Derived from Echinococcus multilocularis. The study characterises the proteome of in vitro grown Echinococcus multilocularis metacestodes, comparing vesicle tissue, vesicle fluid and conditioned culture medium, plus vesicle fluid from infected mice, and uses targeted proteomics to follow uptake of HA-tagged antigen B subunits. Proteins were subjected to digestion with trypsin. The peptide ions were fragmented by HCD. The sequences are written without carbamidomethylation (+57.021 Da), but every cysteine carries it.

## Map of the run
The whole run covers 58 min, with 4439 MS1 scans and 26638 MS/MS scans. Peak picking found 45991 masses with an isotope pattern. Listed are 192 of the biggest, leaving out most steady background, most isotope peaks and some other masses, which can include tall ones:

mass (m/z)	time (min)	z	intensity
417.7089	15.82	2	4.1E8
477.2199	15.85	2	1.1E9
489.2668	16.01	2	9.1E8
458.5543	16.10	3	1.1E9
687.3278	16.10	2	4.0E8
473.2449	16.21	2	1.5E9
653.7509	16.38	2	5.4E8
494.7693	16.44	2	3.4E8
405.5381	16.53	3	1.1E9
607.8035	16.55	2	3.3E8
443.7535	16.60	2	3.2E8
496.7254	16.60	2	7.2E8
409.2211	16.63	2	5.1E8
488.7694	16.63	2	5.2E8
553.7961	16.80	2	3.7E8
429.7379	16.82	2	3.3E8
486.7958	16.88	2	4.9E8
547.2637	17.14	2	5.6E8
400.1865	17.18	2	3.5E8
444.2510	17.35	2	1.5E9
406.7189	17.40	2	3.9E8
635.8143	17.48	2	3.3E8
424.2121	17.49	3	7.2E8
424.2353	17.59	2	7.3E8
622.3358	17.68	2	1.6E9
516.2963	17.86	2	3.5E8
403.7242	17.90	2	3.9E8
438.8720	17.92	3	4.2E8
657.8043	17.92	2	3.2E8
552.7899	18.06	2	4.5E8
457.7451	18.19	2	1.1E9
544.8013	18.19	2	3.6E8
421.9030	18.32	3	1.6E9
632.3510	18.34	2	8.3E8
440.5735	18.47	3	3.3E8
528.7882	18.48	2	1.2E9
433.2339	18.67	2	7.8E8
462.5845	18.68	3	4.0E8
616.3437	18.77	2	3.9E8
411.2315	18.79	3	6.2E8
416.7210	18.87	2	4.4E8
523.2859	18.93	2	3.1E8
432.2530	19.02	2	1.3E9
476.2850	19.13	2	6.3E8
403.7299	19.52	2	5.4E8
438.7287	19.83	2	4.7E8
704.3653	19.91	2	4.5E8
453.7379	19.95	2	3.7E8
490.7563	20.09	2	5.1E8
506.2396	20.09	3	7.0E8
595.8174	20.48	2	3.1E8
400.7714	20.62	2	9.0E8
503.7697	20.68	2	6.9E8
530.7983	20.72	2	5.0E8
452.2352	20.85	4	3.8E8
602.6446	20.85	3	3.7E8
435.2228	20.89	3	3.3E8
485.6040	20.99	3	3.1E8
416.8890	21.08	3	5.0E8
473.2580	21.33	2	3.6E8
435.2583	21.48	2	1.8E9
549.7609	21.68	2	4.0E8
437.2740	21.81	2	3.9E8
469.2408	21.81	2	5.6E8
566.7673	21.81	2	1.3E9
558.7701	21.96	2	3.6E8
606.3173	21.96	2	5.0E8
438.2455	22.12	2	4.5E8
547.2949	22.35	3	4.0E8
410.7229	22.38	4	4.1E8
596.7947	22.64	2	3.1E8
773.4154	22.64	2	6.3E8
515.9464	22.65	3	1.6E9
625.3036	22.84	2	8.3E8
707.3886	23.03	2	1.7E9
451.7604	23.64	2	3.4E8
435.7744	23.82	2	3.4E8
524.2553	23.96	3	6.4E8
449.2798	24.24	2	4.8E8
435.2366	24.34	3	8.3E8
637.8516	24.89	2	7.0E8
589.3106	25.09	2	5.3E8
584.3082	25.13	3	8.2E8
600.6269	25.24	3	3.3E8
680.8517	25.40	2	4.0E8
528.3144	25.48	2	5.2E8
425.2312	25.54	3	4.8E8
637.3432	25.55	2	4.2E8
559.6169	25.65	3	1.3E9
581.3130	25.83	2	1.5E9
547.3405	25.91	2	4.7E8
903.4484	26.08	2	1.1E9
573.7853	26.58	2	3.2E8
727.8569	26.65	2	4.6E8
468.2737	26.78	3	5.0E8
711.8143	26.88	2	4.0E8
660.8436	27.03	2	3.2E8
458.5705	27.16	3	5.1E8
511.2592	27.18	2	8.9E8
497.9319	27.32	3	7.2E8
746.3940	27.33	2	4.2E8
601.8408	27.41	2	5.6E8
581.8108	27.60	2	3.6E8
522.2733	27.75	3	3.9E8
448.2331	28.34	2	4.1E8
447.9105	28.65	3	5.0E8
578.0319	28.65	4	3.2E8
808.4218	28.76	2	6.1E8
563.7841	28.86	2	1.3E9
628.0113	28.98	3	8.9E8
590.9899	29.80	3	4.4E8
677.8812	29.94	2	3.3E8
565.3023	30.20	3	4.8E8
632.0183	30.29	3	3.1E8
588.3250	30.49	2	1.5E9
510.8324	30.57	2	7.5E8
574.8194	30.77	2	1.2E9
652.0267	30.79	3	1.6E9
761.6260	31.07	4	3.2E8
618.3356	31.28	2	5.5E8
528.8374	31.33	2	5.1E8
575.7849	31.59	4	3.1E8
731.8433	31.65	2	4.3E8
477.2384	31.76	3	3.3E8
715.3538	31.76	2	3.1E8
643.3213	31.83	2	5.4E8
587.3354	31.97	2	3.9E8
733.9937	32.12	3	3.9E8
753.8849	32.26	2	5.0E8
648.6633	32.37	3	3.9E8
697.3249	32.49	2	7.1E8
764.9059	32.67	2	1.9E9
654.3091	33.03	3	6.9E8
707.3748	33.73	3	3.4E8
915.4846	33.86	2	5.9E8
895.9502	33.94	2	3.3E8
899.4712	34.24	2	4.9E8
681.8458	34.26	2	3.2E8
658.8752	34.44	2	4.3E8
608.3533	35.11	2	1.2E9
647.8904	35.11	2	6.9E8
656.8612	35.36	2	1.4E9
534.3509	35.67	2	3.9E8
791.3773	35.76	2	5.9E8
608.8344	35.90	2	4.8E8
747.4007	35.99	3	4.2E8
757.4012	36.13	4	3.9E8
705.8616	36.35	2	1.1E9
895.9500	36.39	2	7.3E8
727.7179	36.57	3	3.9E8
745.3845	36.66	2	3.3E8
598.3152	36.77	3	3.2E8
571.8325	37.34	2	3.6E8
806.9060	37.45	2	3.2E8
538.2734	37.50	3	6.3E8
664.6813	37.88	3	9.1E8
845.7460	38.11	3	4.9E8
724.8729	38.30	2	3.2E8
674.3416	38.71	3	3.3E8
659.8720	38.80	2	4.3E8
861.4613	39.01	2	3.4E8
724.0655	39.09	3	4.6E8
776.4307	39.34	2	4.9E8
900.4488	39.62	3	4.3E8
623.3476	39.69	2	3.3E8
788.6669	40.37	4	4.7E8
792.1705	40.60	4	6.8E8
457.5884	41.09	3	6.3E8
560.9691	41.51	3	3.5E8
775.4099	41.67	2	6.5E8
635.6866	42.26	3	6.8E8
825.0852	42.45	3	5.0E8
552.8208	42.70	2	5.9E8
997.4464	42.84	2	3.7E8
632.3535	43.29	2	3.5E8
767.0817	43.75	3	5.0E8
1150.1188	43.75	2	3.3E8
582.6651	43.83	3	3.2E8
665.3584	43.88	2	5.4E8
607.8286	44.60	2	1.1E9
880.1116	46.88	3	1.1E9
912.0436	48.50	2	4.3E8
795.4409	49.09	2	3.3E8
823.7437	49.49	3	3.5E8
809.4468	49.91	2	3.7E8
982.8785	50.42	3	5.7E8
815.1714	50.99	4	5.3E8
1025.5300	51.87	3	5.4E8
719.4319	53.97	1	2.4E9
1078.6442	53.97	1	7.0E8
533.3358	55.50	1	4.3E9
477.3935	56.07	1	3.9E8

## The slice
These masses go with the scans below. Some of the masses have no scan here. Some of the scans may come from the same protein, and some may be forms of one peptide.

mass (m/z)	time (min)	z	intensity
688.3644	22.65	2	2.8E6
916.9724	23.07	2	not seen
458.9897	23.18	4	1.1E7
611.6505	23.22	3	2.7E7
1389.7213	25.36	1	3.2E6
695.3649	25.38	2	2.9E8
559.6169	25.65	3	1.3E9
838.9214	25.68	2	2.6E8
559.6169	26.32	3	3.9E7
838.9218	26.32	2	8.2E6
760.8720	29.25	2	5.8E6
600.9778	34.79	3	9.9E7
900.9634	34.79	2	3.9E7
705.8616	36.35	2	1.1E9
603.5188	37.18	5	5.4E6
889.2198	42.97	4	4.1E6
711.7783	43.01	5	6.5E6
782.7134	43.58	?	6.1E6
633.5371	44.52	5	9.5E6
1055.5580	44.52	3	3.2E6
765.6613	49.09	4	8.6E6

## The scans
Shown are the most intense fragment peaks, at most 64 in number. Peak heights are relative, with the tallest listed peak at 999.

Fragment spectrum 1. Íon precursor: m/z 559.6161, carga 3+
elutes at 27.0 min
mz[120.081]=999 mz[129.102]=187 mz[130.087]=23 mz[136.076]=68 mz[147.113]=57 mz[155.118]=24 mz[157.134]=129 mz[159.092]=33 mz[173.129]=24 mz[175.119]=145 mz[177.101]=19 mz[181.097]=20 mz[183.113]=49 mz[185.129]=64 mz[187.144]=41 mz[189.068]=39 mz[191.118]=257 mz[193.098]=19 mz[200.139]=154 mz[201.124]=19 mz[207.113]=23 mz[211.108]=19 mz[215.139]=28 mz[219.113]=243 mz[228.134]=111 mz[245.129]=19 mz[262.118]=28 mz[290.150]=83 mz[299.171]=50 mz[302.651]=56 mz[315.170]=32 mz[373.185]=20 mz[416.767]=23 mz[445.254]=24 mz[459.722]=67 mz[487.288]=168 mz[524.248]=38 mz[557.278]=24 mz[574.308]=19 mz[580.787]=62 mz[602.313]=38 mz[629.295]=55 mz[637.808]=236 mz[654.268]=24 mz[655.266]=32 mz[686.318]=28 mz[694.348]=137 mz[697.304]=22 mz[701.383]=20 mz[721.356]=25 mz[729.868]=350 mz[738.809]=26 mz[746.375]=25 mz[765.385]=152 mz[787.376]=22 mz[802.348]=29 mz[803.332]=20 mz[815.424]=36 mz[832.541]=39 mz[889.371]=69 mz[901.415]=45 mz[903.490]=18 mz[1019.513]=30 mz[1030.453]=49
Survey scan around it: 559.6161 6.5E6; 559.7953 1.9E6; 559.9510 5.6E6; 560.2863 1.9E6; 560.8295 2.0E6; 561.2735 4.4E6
Possible identities:
#1 FAAINLENTEENRR [99%]
Protein: Fructose-bisphosphate aldolase (FBPA, Q9GP32)
Peak labels: imm F = 120.081 | internal AI-CO = 157.134 | y1+ = 175.119 | internal AI = 185.129 | a2+ = 191.118 | internal IN-CO = 200.139 | b2+ = 219.113 | internal IN = 228.134 | b3+ = 290.150 | internal AIN = 299.171 | y7++ = 459.722 | y8++ = 524.248 | y4-NH3+ = 557.278 | y4+ = 574.308 | y9++ = 580.787 | y10-NH3++ = 629.295 | y10++ = 637.808 | y5-NH3+ = 686.318 | y11++ = 694.348 | y12-NH3++ = 721.356 | y12++ = 729.868 | y13++ = 765.385 | y6-NH3+ = 787.376 | y7-NH3+ = 901.415 | y8-NH3+ = 1030.453
Probable co-eluting peptide: VGFNVDPGSVK (2+), giving y1+ = 147.113 | y5+ = 487.288 | y6+ = 602.313 | y7+ = 701.383 | y8+ = 815.424 | y10+ = 1019.513

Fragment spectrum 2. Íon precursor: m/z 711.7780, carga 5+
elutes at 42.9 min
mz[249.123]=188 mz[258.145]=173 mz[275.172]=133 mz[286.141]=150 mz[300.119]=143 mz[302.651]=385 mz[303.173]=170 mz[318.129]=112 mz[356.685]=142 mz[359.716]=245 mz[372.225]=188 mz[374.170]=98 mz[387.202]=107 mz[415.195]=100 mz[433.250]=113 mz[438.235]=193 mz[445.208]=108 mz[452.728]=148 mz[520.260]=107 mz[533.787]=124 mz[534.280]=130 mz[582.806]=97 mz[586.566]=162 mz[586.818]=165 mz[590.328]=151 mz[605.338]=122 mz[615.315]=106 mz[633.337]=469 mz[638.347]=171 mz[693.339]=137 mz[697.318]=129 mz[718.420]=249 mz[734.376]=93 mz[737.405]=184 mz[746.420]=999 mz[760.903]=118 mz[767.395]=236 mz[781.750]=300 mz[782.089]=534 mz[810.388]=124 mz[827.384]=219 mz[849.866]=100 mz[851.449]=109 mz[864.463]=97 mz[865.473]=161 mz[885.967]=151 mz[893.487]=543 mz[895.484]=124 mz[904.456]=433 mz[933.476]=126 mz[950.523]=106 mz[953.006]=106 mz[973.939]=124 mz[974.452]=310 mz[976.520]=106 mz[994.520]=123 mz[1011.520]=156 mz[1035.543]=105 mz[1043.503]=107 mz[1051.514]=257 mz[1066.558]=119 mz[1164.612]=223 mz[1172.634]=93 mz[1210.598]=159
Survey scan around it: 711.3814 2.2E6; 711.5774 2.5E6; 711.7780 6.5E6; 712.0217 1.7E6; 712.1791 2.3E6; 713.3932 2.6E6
Possible identities:
#1 AYRELLFTTDPEFAKHISGVILFHETVYQK isolated at M+2 [99%]
Protein: Fructose-bisphosphate aldolase (FBPA, Q9GP32)
Peak labels: internal FT = 249.123 | y2-NH3+ = 258.145 | y2+ = 275.172 | internal TTD-H2O = 300.119 | internal TTD = 318.129 | internal PEF = 374.170 | y3+ = 438.235 | internal PEFA = 445.208 | y7++ = 452.728 | b4+ = 520.260 | y9++ = 582.806 | a5+ = 605.338 | b5-H2O+ = 615.315 | b5+ = 633.337 | y5+ = 638.347 | a6+ = 718.420 | b6+ = 746.420 | y13++ = 760.903 | y6+ = 767.395 | y20+++ = 781.750 | y20+++ isotope = 782.089 | y15++ = 885.967 | b7+ = 893.487 | y7+ = 904.456 | b8-H2O+ = 976.520 | b8+ = 994.520 | y8+ = 1051.514 | y9+ = 1164.612 | b10+ = 1210.598

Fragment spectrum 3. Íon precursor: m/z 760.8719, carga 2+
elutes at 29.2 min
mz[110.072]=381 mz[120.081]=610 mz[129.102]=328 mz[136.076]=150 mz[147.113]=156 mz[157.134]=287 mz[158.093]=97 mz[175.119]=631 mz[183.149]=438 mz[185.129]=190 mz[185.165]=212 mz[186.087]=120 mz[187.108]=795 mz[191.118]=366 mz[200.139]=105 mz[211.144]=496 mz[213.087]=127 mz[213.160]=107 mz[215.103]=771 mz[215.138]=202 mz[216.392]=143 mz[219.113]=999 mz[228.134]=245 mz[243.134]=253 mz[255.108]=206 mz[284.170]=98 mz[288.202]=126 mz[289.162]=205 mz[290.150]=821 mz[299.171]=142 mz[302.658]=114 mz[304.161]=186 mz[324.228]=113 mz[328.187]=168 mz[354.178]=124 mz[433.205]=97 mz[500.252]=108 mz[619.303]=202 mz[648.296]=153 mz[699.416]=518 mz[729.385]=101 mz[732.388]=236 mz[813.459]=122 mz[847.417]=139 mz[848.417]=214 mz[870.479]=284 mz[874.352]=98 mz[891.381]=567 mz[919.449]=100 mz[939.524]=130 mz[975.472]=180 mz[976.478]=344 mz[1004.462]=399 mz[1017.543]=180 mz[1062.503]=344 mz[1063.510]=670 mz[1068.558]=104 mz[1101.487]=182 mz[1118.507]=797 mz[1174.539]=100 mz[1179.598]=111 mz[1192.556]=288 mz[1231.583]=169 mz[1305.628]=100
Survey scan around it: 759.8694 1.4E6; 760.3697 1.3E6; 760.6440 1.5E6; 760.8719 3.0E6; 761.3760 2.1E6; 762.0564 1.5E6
Relative to scan 1, the neutral mass is about 156.10 Da lighter. Shared peaks include that scan's b2+, b3+ and y1+.
Possible identities:
#1 FAAINLENTEENR [99%]
Protein: Fructose-bisphosphate aldolase (FBPA, Q9GP32)
Peak labels: imm F = 120.081 | y1-NH3+ = 158.093 | y1+ = 175.119 | a2+ = 191.118 | b2+ = 219.113 | y2+ = 289.162 | b3+ = 290.150 | internal AIN = 299.171 | b5-NH3+ = 500.252 | y5+ = 648.296 | y7-NH3+ = 874.352 | y7+ = 891.381 | y8+ = 1004.462 | y9-NH3+ = 1101.487 | y9+ = 1118.507 | y10+ = 1231.583
Probable co-eluting peptide: DVLESGADLSVEER (2+), giving b2+ = 215.103 | y2+ = 304.161 | b3+ = 328.187 | y3+ = 433.205 | y5+ = 619.303 | y6+ = 732.388 | y7+ = 847.417 | y9+ = 975.472 | y10+ = 1062.503

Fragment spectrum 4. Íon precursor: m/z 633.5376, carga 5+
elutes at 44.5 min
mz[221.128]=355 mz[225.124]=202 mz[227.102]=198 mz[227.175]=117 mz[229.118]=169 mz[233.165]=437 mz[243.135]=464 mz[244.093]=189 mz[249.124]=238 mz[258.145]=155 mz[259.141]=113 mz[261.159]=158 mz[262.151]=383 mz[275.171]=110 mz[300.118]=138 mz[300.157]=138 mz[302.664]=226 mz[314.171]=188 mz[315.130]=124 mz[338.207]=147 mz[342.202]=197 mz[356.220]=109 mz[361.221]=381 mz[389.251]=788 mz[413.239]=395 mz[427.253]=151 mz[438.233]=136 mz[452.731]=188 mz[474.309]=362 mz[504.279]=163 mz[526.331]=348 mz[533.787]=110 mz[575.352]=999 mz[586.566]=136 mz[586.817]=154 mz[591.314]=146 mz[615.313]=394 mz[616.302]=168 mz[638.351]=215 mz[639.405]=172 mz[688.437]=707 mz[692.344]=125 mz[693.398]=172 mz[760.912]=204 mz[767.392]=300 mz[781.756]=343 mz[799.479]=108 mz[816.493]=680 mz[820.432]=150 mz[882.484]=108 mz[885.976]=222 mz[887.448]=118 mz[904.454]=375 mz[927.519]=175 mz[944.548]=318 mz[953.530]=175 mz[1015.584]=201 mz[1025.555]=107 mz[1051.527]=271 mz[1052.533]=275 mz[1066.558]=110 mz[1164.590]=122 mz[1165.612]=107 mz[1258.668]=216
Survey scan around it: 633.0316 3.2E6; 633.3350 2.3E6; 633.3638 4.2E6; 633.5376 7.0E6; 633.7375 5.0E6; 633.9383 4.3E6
Possible identities:
#1 ELLFTTDPEFAKHISGVILFHETVYQK isolated at M+1 [99%]
Protein: Fructose-bisphosphate aldolase (FBPA, Q9GP32)
Peak labels: b2-H2O+ = 225.124 | b2+ = 243.135 | y2-NH3+ = 258.145 | y2+ = 275.171 | b3-H2O+ = 338.207 | b3+ = 356.220 | y3+ = 438.233 | y7++ = 452.731 | y5+ = 638.351 | y13++ = 760.912 | y6+ = 767.392 | y20+++ = 781.756 | y15++ = 885.976 | y23+++ = 887.448 | y7+ = 904.454 | y8+ = 1051.527 | y8+ isotope = 1052.533 | y9+ = 1164.590

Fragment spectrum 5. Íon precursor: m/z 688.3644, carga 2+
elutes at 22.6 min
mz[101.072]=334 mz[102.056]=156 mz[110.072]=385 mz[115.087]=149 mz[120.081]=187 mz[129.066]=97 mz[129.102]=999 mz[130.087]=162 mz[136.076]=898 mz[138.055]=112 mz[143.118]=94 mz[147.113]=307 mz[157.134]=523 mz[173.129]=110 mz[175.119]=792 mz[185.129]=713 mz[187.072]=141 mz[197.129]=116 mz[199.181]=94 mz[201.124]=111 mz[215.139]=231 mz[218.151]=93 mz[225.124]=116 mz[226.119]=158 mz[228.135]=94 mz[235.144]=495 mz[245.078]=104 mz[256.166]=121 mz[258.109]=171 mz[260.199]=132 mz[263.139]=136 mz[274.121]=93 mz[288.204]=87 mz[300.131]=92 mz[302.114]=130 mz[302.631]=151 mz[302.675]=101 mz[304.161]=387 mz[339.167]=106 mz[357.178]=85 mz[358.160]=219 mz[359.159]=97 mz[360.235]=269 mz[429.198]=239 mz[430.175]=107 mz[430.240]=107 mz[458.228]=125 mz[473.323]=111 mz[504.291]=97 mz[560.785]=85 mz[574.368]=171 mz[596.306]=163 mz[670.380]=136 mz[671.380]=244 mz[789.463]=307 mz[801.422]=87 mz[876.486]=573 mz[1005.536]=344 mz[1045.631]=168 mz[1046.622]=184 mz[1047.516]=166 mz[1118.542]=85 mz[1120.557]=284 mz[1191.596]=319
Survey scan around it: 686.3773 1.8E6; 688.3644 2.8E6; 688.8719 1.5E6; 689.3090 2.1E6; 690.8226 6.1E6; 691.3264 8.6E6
Possible identities:
#1 LAADESTNTIGKR [99%]
Protein: Fructose-bisphosphate aldolase (FBPA, Q9GP32)
Peak labels: imm E = 102.056 | a2+ = 157.134 | y1+ = 175.119 | b2+ = 185.129 | b3+ = 256.166 | internal AAD = 258.109 | y3+ = 360.235 | y8-NH3++ = 430.240 | y4+ = 473.323 | y10++ = 560.785 | y5+ = 574.368 | y11++ = 596.306 | y6-NH3+ = 671.380 | y7+ = 789.463 | y8+ = 876.486 | y9+ = 1005.536 | y10+ = 1120.557 | y11+ = 1191.596

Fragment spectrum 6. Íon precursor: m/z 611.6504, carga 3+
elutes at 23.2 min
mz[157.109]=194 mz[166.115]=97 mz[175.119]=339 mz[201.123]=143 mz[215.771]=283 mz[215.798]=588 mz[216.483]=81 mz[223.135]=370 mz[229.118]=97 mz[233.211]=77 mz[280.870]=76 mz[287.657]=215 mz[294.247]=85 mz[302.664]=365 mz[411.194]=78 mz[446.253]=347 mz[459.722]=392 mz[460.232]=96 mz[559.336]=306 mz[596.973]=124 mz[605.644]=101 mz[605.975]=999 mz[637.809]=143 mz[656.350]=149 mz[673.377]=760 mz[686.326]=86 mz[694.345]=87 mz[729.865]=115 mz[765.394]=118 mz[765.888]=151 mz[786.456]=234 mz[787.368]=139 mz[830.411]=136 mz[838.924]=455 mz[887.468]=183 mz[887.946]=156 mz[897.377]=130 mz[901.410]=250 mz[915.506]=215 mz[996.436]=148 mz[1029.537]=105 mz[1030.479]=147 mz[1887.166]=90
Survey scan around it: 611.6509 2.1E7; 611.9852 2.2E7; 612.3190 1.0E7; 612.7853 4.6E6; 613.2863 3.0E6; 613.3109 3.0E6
Relative to scan 1, the neutral mass is about 156.10 Da heavier. Shared peaks include that scan's y1+, y7++, y10++, y11++, y12++ and y13++. Shifted by that mass: that scan's b3+ to 446.253 (b4+ here).
Possible identities:
#1 RFAAINLENTEENRR [99%]
Protein: Fructose-bisphosphate aldolase (FBPA, Q9GP32)
Peak labels: y1-H2O+ = 157.109 | y2++ = 166.115 | y1+ = 175.119 | y3++ = 223.135 | y4++ = 287.657 | b4+ = 446.253 | y7++ = 459.722 | b5+ = 559.336 | parent-H2O+++ = 605.644 | parent-NH3+++ = 605.975 | y10++ = 637.809 | b6-NH3+ = 656.350 | b6+ = 673.377 | y5-NH3+ = 686.326 | y11++ = 694.345 | y12++ = 729.865 | y13++ = 765.394 | y13++ isotope = 765.888 | b7+ = 786.456 | y6-NH3+ = 787.368 | y14-NH3++ = 830.411 | y14++ = 838.924 | y7-NH3+ = 901.410 | b8+ = 915.506 | b9+ = 1029.537

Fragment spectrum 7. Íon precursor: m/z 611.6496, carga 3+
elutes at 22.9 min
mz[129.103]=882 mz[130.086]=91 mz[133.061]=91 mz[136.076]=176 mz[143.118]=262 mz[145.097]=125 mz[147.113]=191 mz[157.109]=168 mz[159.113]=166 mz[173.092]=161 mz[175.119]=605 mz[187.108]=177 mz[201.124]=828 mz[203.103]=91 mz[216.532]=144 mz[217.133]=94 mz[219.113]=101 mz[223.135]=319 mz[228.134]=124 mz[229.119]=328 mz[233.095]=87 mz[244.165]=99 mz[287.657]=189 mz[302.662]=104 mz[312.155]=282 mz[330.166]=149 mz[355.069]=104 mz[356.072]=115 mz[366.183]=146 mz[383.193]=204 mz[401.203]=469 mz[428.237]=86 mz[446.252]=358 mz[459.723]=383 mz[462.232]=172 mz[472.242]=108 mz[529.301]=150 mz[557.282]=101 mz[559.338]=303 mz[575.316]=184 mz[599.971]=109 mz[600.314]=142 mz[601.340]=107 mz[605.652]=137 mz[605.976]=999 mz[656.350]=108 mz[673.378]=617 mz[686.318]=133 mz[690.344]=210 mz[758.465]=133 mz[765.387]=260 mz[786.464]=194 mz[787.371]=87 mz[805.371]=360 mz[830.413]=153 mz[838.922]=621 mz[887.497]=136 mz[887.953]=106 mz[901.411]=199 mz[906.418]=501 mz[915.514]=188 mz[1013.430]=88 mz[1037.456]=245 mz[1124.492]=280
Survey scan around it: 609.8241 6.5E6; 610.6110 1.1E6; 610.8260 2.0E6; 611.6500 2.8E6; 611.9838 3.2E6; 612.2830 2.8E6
Same precursor as scan 6 and at about the same time. Shared peaks include that scan's b7+, b8+, y1+, y3++, y4++, y7++, y13++ and y14++.
Possible identities:
#1 RFAAINLENTEENRR [99%]
Protein: Fructose-bisphosphate aldolase (FBPA, Q9GP32)
Peak labels: y1-H2O+ = 157.109 | y1+ = 175.119 | internal FA = 219.113 | y3++ = 223.135 | internal IN = 228.134 | y4++ = 287.657 | b4-H2O+ = 428.237 | b4+ = 446.252 | y7++ = 459.723 | y4-NH3+ = 557.282 | b5+ = 559.338 | parent-H2O+++ = 605.652 | parent-NH3+++ = 605.976 | b6-NH3+ = 656.350 | b6+ = 673.378 | y5-NH3+ = 686.318 | a7+ = 758.465 | y13++ = 765.387 | b7+ = 786.464 | y6-NH3+ = 787.371 | y14-NH3++ = 830.413 | y14++ = 838.922 | y7-NH3+ = 901.411 | b8+ = 915.514
Probable co-eluting peptide: VSMTDDITGER (2+), giving b2+ = 187.108 | y4+ = 462.232 | y5+ = 575.316 | y6+ = 690.344 | y7+ = 805.371 | y8+ = 906.418 | y9+ = 1037.456 | y10+ = 1124.492

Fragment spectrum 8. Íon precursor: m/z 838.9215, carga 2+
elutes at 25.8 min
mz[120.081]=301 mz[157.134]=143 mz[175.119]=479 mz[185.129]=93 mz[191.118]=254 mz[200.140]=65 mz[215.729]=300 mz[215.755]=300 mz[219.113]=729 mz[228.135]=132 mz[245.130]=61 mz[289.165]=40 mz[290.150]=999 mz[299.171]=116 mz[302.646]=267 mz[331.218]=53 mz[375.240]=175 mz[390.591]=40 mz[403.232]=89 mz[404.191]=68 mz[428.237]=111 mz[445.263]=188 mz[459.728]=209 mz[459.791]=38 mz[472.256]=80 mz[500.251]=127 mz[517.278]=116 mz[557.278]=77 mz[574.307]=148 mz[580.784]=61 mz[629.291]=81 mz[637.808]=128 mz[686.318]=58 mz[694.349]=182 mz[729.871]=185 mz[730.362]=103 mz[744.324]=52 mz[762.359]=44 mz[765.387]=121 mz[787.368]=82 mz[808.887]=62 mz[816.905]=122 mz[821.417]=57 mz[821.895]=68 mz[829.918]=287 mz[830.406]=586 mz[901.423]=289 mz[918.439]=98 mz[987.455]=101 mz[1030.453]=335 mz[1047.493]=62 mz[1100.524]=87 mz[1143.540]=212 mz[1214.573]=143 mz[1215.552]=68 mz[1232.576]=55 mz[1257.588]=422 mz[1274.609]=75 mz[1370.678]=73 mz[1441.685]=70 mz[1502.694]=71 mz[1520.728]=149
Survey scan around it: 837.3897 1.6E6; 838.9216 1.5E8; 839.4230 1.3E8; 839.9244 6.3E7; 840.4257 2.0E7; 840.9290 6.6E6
The same neutral mass as scan 1, in a different charge state. Shared peaks include that scan's y1+, y4+, y7++, y9++, y10++, y11++, y12++ and y13++.
Possible identities:
#1 FAAINLENTEENRR [99%]
Protein: Fructose-bisphosphate aldolase (FBPA, Q9GP32)
Peak labels: imm F = 120.081 | internal AI-CO = 157.134 | y1+ = 175.119 | internal AI = 185.129 | a2+ = 191.118 | internal IN-CO = 200.140 | b2+ = 219.113 | internal IN = 228.135 | b3+ = 290.150 | internal AIN = 299.171 | y2+ = 331.218 | a4+ = 375.240 | b4+ = 403.232 | y3-NH3+ = 428.237 | y3+ = 445.263 | y7++ = 459.728 | b5-NH3+ = 500.251 | b5+ = 517.278 | y4-NH3+ = 557.278 | y4+ = 574.307 | y9++ = 580.784 | y10-NH3++ = 629.291 | y10++ = 637.808 | y5-NH3+ = 686.318 | y11++ = 694.349 | y12++ = 729.871 | y13++ = 765.387 | y6-NH3+ = 787.368 | parent-H2O++ = 829.918 | parent-NH3++ = 830.406 | y7+ = 918.439 | y8-NH3+ = 1030.453 | y9-NH3+ = 1143.540 | b11-H2O+ = 1214.573 | b11-NH3+ = 1215.552 | b11+ = 1232.576 | y10-NH3+ = 1257.588 | y10+ = 1274.609 | y11-NH3+ = 1370.678

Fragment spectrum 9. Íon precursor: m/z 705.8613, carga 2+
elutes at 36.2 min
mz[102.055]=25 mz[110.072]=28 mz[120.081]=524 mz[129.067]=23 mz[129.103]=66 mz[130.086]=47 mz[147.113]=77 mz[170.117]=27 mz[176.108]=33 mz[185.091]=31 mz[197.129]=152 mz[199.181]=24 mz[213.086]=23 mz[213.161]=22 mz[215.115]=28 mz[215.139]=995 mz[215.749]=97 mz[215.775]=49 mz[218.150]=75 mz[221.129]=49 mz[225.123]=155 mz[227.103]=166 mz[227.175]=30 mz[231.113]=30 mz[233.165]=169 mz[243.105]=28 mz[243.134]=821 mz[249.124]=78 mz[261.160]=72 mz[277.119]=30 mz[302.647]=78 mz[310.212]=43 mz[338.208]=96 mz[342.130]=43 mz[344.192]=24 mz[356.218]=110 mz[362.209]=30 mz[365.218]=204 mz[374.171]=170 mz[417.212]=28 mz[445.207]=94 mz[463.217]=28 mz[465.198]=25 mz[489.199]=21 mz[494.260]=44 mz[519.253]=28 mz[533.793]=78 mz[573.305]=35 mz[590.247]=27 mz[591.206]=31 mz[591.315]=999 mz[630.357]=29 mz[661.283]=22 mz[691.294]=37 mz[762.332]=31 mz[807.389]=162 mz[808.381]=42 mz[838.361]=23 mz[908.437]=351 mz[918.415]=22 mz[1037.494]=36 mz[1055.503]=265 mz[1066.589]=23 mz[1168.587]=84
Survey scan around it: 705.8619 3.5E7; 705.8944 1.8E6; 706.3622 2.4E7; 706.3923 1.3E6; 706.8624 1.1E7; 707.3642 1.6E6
Possible identities:
#1 ELLFTTDPEFAK [99%]
Protein: Fructose-bisphosphate aldolase (FBPA, Q9GP32)
Peak labels: a1+ = 102.055 | imm F = 120.081 | y1-H2O+ = 129.103 | y1-NH3+ = 130.086 | y1+ = 147.113 | internal DP-CO = 185.091 | internal LL-CO = 199.181 | internal DP = 213.086 | a2+ = 215.139 | y2+ = 218.150 | internal FT-CO = 221.129 | b2-H2O+ = 225.123 | internal PE = 227.103 | internal LL = 227.175 | internal FT-H2O = 231.113 | internal LF-CO = 233.165 | b2+ = 243.134 | internal FT = 249.124 | internal LF = 261.160 | internal EF = 277.119 | b3-H2O+ = 338.208 | internal DPE = 342.130 | b3+ = 356.218 | internal LFT = 362.209 | y3+ = 365.218 | internal PEF = 374.171 | internal PEFA = 445.207 | internal FTTD = 465.198 | internal DPEF = 489.199 | y4+ = 494.260 | y9-H2O++ = 519.253 | y5-H2O+ = 573.305 | y5+ = 591.315 | y7+ = 807.389 | y8+ = 908.437 | y9-H2O+ = 1037.494 | y9+ = 1055.503 | y10+ = 1168.587

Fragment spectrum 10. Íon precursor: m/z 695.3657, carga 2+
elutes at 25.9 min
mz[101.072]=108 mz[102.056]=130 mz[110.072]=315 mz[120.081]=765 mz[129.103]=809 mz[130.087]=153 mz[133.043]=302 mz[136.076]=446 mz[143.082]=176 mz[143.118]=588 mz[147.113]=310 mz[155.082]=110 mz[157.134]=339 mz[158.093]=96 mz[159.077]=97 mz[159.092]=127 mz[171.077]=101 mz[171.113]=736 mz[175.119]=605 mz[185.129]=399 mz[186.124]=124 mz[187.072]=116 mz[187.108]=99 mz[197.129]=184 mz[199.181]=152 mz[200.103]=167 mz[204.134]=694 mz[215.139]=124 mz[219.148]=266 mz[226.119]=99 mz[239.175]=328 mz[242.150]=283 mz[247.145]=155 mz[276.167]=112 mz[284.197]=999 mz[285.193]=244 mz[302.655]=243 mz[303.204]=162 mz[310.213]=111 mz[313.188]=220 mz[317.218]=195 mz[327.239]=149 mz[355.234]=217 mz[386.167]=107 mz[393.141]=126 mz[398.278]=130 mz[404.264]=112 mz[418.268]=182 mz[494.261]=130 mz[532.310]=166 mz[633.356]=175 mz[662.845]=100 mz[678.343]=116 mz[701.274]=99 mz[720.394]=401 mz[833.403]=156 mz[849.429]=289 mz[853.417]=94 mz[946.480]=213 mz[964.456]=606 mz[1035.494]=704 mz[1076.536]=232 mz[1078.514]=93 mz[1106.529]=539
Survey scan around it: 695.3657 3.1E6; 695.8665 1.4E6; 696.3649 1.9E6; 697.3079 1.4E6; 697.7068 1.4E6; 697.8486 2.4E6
Possible identities:
#1 GLLAADESTNTIGK [99%]
Protein: Fructose-bisphosphate aldolase (FBPA, Q9GP32)
Peak labels: imm E = 102.056 | y1-H2O+ = 129.103 | y1-NH3+ = 130.087 | internal AA = 143.082 | a2+ = 143.118 | y1+ = 147.113 | internal LA-CO = 157.134 | internal AD-CO = 159.077 | b2+ = 171.113 | internal LA = 185.129 | y2-H2O+ = 186.124 | internal AD = 187.072 | y2-NH3+ = 187.108 | internal TI-H2O = 197.129 | y2+ = 204.134 | internal TI = 215.139 | b3+ = 284.197 | y3+ = 317.218 | a4+ = 327.239 | b4+ = 355.234 | y4+ = 418.268 | y5+ = 532.310 | y6+ = 633.356 | y7+ = 720.394 | y8+ = 849.429 | y9+ = 964.456 | y10+ = 1035.494 | y11+ = 1106.529

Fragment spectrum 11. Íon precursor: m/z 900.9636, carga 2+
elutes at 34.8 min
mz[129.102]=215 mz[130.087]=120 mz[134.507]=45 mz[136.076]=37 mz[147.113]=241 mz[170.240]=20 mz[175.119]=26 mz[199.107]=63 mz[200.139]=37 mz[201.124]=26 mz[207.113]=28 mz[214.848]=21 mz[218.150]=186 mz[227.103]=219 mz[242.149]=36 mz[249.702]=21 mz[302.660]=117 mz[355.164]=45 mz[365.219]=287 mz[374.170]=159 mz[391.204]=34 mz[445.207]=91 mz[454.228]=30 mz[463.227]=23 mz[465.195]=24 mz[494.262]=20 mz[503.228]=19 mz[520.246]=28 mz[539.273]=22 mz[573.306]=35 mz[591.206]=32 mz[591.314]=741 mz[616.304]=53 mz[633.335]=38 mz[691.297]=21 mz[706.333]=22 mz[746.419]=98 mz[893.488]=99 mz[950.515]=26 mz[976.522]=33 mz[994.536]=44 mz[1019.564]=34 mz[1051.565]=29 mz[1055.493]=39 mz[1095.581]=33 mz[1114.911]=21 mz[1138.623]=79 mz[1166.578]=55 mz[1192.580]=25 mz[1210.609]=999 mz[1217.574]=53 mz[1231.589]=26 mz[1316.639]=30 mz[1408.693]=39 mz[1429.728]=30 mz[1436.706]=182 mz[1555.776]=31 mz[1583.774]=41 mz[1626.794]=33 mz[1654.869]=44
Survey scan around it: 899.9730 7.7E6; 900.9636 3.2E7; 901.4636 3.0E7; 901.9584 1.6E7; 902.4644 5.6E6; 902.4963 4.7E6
Against scan 9, the neutral mass is about 390.20 Da heavier. Recurring here: scan 9's y1+, y2+, y3+, y4+ and y5+. Moved by the same mass: that scan's b2+ to 633.335 (b5+ here), b3+ to 746.419 (b6+ here).
Possible identities:
#1 AYRELLFTTDPEFAK [99%]
Protein: Fructose-bisphosphate aldolase (FBPA, Q9GP32)
Peak labels: y1-H2O+ = 129.102 | y1-NH3+ = 130.087 | imm Y = 136.076 | y1+ = 147.113 | internal PE-CO = 199.107 | y2-H2O+ = 200.139 | y2-NH3+ = 201.124 | a2+ = 207.113 | y2+ = 218.150 | internal PE = 227.103 | y3+ = 365.219 | internal PEF = 374.170 | internal PEFA = 445.207 | internal FTTD = 465.195 | y4+ = 494.262 | b4-NH3+ = 503.228 | b4+ = 520.246 | y5-H2O+ = 573.306 | y5+ = 591.314 | b5-NH3+ = 616.304 | b5+ = 633.335 | b6+ = 746.419 | b7+ = 893.488 | b8-H2O+ = 976.522 | b8+ = 994.536 | b9+ = 1095.581 | b10+ = 1210.609 | b12+ = 1436.706 | a13+ = 1555.776 | b13+ = 1583.774

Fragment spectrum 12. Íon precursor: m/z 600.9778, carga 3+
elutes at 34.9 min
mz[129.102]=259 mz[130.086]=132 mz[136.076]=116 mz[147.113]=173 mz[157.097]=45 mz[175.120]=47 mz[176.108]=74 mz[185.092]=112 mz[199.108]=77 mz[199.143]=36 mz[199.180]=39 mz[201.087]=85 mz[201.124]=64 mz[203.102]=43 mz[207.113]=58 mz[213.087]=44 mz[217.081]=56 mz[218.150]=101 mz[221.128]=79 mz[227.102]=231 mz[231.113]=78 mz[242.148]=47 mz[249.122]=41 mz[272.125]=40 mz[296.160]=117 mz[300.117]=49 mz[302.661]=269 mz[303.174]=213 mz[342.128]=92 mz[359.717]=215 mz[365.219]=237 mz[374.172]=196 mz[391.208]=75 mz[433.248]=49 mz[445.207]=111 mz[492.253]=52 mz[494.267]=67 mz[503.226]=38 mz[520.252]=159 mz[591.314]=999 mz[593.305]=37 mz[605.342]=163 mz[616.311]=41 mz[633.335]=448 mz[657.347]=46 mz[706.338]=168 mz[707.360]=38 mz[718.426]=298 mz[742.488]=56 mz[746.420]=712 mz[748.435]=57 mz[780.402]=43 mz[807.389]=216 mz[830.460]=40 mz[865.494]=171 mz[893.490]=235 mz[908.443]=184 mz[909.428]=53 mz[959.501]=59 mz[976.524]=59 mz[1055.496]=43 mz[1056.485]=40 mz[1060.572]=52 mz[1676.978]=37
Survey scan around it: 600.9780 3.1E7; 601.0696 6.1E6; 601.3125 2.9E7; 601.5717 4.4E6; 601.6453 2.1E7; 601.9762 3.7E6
The same neutral mass as scan 11, in a different charge state and at about the same time. Recurring here: scan 11's b5+, b6+, b7+, y1+, y2+, y3+, y4+ and y5+.
Possible identities:
#1 AYRELLFTTDPEFAK [99%]
Protein: Fructose-bisphosphate aldolase (FBPA, Q9GP32)
Peak labels: y1-H2O+ = 129.102 | y1-NH3+ = 130.086 | imm Y = 136.076 | y1+ = 147.113 | internal DP-CO = 185.092 | internal PE-CO = 199.108 | y2-NH3+ = 201.124 | internal TT = 203.102 | a2+ = 207.113 | internal DP = 213.087 | internal TD = 217.081 | y2+ = 218.150 | internal FT-CO = 221.128 | internal PE = 227.102 | internal FT-H2O = 231.113 | internal FT = 249.122 | y5++ = 296.160 | internal DPE = 342.128 | y3+ = 365.219 | internal PEF = 374.172 | b3+ = 391.208 | internal PEFA = 445.207 | a4+ = 492.253 | y4+ = 494.267 | b4-NH3+ = 503.226 | b4+ = 520.252 | y5+ = 591.314 | a5+ = 605.342 | b5-NH3+ = 616.311 | b5+ = 633.335 | y6+ = 706.338 | a6+ = 718.426 | b6+ = 746.420 | y7+ = 807.389 | a7+ = 865.494 | b7+ = 893.490 | y8+ = 908.443 | b8-H2O+ = 976.524 | y9+ = 1055.496

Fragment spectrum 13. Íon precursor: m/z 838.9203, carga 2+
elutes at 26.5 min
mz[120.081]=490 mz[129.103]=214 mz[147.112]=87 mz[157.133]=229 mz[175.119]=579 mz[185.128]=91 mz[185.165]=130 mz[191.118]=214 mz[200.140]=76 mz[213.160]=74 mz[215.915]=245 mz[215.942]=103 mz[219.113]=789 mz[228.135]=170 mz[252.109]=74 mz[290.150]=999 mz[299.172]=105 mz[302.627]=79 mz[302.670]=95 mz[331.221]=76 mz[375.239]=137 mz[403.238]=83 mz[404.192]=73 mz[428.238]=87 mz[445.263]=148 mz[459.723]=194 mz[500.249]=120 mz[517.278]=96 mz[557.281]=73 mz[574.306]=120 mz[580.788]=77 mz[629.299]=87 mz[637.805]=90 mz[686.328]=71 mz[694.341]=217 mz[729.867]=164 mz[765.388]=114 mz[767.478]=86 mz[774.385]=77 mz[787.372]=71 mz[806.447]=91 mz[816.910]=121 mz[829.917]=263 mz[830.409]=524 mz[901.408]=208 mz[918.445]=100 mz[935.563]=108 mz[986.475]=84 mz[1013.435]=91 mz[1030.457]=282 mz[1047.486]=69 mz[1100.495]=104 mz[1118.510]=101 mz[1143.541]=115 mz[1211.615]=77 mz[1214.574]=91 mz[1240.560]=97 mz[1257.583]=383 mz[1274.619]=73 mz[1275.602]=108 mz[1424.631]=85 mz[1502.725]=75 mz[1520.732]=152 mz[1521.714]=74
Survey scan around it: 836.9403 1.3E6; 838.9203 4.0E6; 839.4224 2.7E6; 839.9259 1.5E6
The same neutral mass as scan 1, in a different charge state. Shared peaks include scan 1's b3+, y1+, y4+, y7++, y9++, y10++, y12++ and y13++.
Possible identities:
#1 FAAINLENTEENRR [99%]
Protein: Fructose-bisphosphate aldolase (FBPA, Q9GP32)
Peak labels: imm F = 120.081 | internal AI-CO = 157.133 | y1+ = 175.119 | internal AI = 185.128 | a2+ = 191.118 | internal IN-CO = 200.140 | b2+ = 219.113 | internal IN = 228.135 | b3+ = 290.150 | internal AIN = 299.172 | y2+ = 331.221 | a4+ = 375.239 | b4+ = 403.238 | y3-NH3+ = 428.238 | y3+ = 445.263 | y7++ = 459.723 | b5-NH3+ = 500.249 | b5+ = 517.278 | y4-NH3+ = 557.281 | y4+ = 574.306 | y9++ = 580.788 | y10-NH3++ = 629.299 | y10++ = 637.805 | y5-NH3+ = 686.328 | y12++ = 729.867 | y13++ = 765.388 | y6-NH3+ = 787.372 | parent-H2O++ = 829.917 | parent-NH3++ = 830.409 | y7-NH3+ = 901.408 | y7+ = 918.445 | y8-NH3+ = 1030.457 | y8+ = 1047.486 | y9-NH3+ = 1143.541 | b11-H2O+ = 1214.574 | y10-NH3+ = 1257.583 | y10+ = 1274.619 | b13+ = 1502.725

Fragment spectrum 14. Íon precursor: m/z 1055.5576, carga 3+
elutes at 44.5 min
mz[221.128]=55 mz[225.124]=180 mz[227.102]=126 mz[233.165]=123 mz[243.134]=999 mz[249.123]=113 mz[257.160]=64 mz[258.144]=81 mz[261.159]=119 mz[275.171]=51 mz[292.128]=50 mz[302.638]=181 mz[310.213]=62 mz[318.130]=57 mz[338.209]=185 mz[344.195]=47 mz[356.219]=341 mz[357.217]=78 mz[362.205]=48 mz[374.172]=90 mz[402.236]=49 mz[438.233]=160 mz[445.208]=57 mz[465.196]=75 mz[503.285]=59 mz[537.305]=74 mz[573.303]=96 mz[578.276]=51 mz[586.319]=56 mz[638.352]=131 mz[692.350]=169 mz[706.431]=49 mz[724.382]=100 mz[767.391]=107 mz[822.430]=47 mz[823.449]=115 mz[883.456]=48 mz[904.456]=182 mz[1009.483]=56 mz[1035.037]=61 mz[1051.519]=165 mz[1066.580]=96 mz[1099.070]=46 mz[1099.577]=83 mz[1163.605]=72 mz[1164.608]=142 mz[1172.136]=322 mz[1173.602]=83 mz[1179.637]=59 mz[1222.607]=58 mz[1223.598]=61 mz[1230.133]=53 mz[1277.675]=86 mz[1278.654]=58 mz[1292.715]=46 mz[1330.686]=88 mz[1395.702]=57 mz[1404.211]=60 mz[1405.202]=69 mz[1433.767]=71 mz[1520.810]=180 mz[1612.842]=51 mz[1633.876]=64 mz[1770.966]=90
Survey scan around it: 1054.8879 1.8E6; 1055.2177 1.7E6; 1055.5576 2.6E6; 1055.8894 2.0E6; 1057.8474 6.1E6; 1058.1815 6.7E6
Possible identities:
#1 ELLFTTDPEFAKHISGVILFHETVYQK isolated at M+2 [99%]
Protein: Fructose-bisphosphate aldolase (FBPA, Q9GP32)
Peak labels: internal FT-CO = 221.128 | b2-H2O+ = 225.124 | internal PE = 227.102 | internal LF-CO = 233.165 | b2+ = 243.134 | internal FT = 249.123 | y2-H2O+ = 257.160 | y2-NH3+ = 258.144 | internal LF = 261.159 | y2+ = 275.171 | internal YQ = 292.128 | internal TTD = 318.130 | b3-H2O+ = 338.209 | internal LFT-H2O = 344.195 | b3+ = 356.219 | internal LFT = 362.205 | internal PEF = 374.172 | y3+ = 438.233 | internal PEFA = 445.208 | internal FTTD = 465.196 | b4+ = 503.285 | y4+ = 537.305 | internal PEFAK = 573.303 | b5-H2O+ = 586.319 | y5+ = 638.352 | y6+ = 767.391 | y7+ = 904.456 | y8+ = 1051.519 | y20-NH3++ = 1163.605 | y9+ = 1164.608 | y20++ = 1172.136 | y10+ = 1277.675 | y23++ = 1330.686 | y24-NH3++ = 1395.702 | y24++ = 1404.211 | y12+ = 1433.767 | y13+ = 1520.810 | y14+ = 1633.876 | y15+ = 1770.966

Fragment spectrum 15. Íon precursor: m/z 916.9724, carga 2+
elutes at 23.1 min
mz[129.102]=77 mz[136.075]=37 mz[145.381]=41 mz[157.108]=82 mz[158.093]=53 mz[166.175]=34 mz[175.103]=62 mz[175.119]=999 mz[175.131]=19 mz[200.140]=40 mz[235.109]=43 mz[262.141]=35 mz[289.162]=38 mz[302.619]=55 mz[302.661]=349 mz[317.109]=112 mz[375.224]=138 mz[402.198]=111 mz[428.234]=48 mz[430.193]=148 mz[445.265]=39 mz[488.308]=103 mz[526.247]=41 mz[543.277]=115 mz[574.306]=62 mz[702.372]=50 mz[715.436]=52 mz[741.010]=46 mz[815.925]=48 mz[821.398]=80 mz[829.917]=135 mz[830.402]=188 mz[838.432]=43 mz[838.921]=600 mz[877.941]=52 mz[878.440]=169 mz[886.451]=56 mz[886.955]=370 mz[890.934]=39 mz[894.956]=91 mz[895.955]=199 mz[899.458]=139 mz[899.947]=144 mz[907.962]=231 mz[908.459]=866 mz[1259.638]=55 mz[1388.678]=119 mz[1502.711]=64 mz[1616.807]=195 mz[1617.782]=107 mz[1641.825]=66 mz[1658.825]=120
Compared with scan 8, this peptide measures about 156.10 Da heavier. The peaks in common include that scan's y1+, y3+ and y4+. Shifted by that mass: that scan's b11+ to 1388.678 (b12+ here).
Possible identities:
#1 RFAAINLENTEENRR [90%]
Protein: Fructose-bisphosphate aldolase (FBPA, Q9GP32)
Peak labels: y1-H2O+ = 157.108 | y1-NH3+ = 158.093 | y1+ = 175.119 | y3+ = 445.265 | y4+ = 574.306 | b14-NH3++ = 821.398 | b14++ = 829.917 | y14-NH3++ = 830.402 | y14++ = 838.921 | parent-H2O++ = 907.962 | parent-NH3++ = 908.459 | b11+ = 1259.638 | b12+ = 1388.678 | b13+ = 1502.711 | b14+ = 1658.825

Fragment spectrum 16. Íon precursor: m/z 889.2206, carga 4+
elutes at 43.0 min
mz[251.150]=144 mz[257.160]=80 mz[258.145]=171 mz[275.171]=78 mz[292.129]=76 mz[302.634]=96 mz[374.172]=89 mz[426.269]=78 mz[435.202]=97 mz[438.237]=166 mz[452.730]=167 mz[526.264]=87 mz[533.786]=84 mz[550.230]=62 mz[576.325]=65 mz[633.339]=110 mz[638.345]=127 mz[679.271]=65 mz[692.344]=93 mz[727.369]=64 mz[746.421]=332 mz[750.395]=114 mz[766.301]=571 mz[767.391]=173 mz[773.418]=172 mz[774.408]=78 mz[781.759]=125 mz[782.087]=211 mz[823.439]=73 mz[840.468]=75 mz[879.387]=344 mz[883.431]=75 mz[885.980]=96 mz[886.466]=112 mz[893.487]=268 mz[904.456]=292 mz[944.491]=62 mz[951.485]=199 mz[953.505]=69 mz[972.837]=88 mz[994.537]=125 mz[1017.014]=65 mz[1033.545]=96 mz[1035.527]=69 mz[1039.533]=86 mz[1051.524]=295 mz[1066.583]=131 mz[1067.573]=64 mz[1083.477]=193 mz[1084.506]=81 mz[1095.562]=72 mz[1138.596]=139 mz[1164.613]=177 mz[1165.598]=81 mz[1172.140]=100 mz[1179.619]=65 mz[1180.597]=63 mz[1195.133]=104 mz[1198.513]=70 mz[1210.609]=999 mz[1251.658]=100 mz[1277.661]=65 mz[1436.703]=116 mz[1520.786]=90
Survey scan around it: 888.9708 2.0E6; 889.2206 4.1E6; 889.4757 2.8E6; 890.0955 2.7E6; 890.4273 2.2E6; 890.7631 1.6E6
Possible identities:
#1 AYRELLFTTDPEFAKHISGVILFHETVYQK isolated at M+1 [99%]
Protein: Fructose-bisphosphate aldolase (FBPA, Q9GP32)
Peak labels: internal HI = 251.150 | y2-H2O+ = 257.160 | y2-NH3+ = 258.145 | y2+ = 275.171 | internal YQ = 292.129 | internal PEF = 374.172 | y3+ = 438.237 | y7++ = 452.730 | y8++ = 526.264 | b5+ = 633.339 | y5+ = 638.345 | b6+ = 746.421 | y6+ = 767.391 | y20+++ = 781.759 | y20+++ isotope = 782.087 | b15-NH3++ = 883.431 | y15++ = 885.980 | b7+ = 893.487 | y7+ = 904.456 | b16-H2O++ = 951.485 | b8+ = 994.537 | b17++ = 1017.014 | y8+ = 1051.524 | b9+ = 1095.562 | b20++ = 1138.596 | y9+ = 1164.613 | y20++ = 1172.140 | b21++ = 1195.133 | b10+ = 1210.609 | b22++ = 1251.658 | b12+ = 1436.703 | y13+ = 1520.786

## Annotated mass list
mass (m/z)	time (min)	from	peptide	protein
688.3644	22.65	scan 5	LAADESTNTIGKR	FBPA
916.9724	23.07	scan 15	RFAAINLENTEENRR	FBPA
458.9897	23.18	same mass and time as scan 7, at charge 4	RFAAINLENTEENRR	FBPA
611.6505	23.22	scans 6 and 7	RFAAINLENTEENRR	FBPA
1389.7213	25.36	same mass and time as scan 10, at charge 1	GLLAADESTNTIGK	FBPA
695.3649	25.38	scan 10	GLLAADESTNTIGK	FBPA
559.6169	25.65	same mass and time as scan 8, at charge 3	FAAINLENTEENRR	FBPA
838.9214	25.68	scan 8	FAAINLENTEENRR	FBPA
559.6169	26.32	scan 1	FAAINLENTEENRR	FBPA
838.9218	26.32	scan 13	FAAINLENTEENRR	FBPA
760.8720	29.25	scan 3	FAAINLENTEENR	FBPA
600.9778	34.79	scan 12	AYRELLFTTDPEFAK	FBPA
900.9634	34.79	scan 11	AYRELLFTTDPEFAK	FBPA
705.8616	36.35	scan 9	ELLFTTDPEFAK	FBPA
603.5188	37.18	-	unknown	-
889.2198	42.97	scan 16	AYRELLFTTDPEFAKHISGVILFHETVYQK isolated at M+1	FBPA
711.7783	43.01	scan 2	AYRELLFTTDPEFAKHISGVILFHETVYQK isolated at M+2	FBPA
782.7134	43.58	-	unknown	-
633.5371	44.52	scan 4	ELLFTTDPEFAKHISGVILFHETVYQK isolated at M+1	FBPA
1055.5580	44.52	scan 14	ELLFTTDPEFAKHISGVILFHETVYQK isolated at M+2	FBPA
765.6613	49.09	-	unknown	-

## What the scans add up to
- Scans 1, 2, 3, 4, 5, 6, 7, 8, 9, 10, 11, 12, 13, 14, 15 and 16: 9 peptides of Fructose-bisphosphate aldolase (FBPA, Q9GP32). These scans cover residues 29-87 of its 363 residues.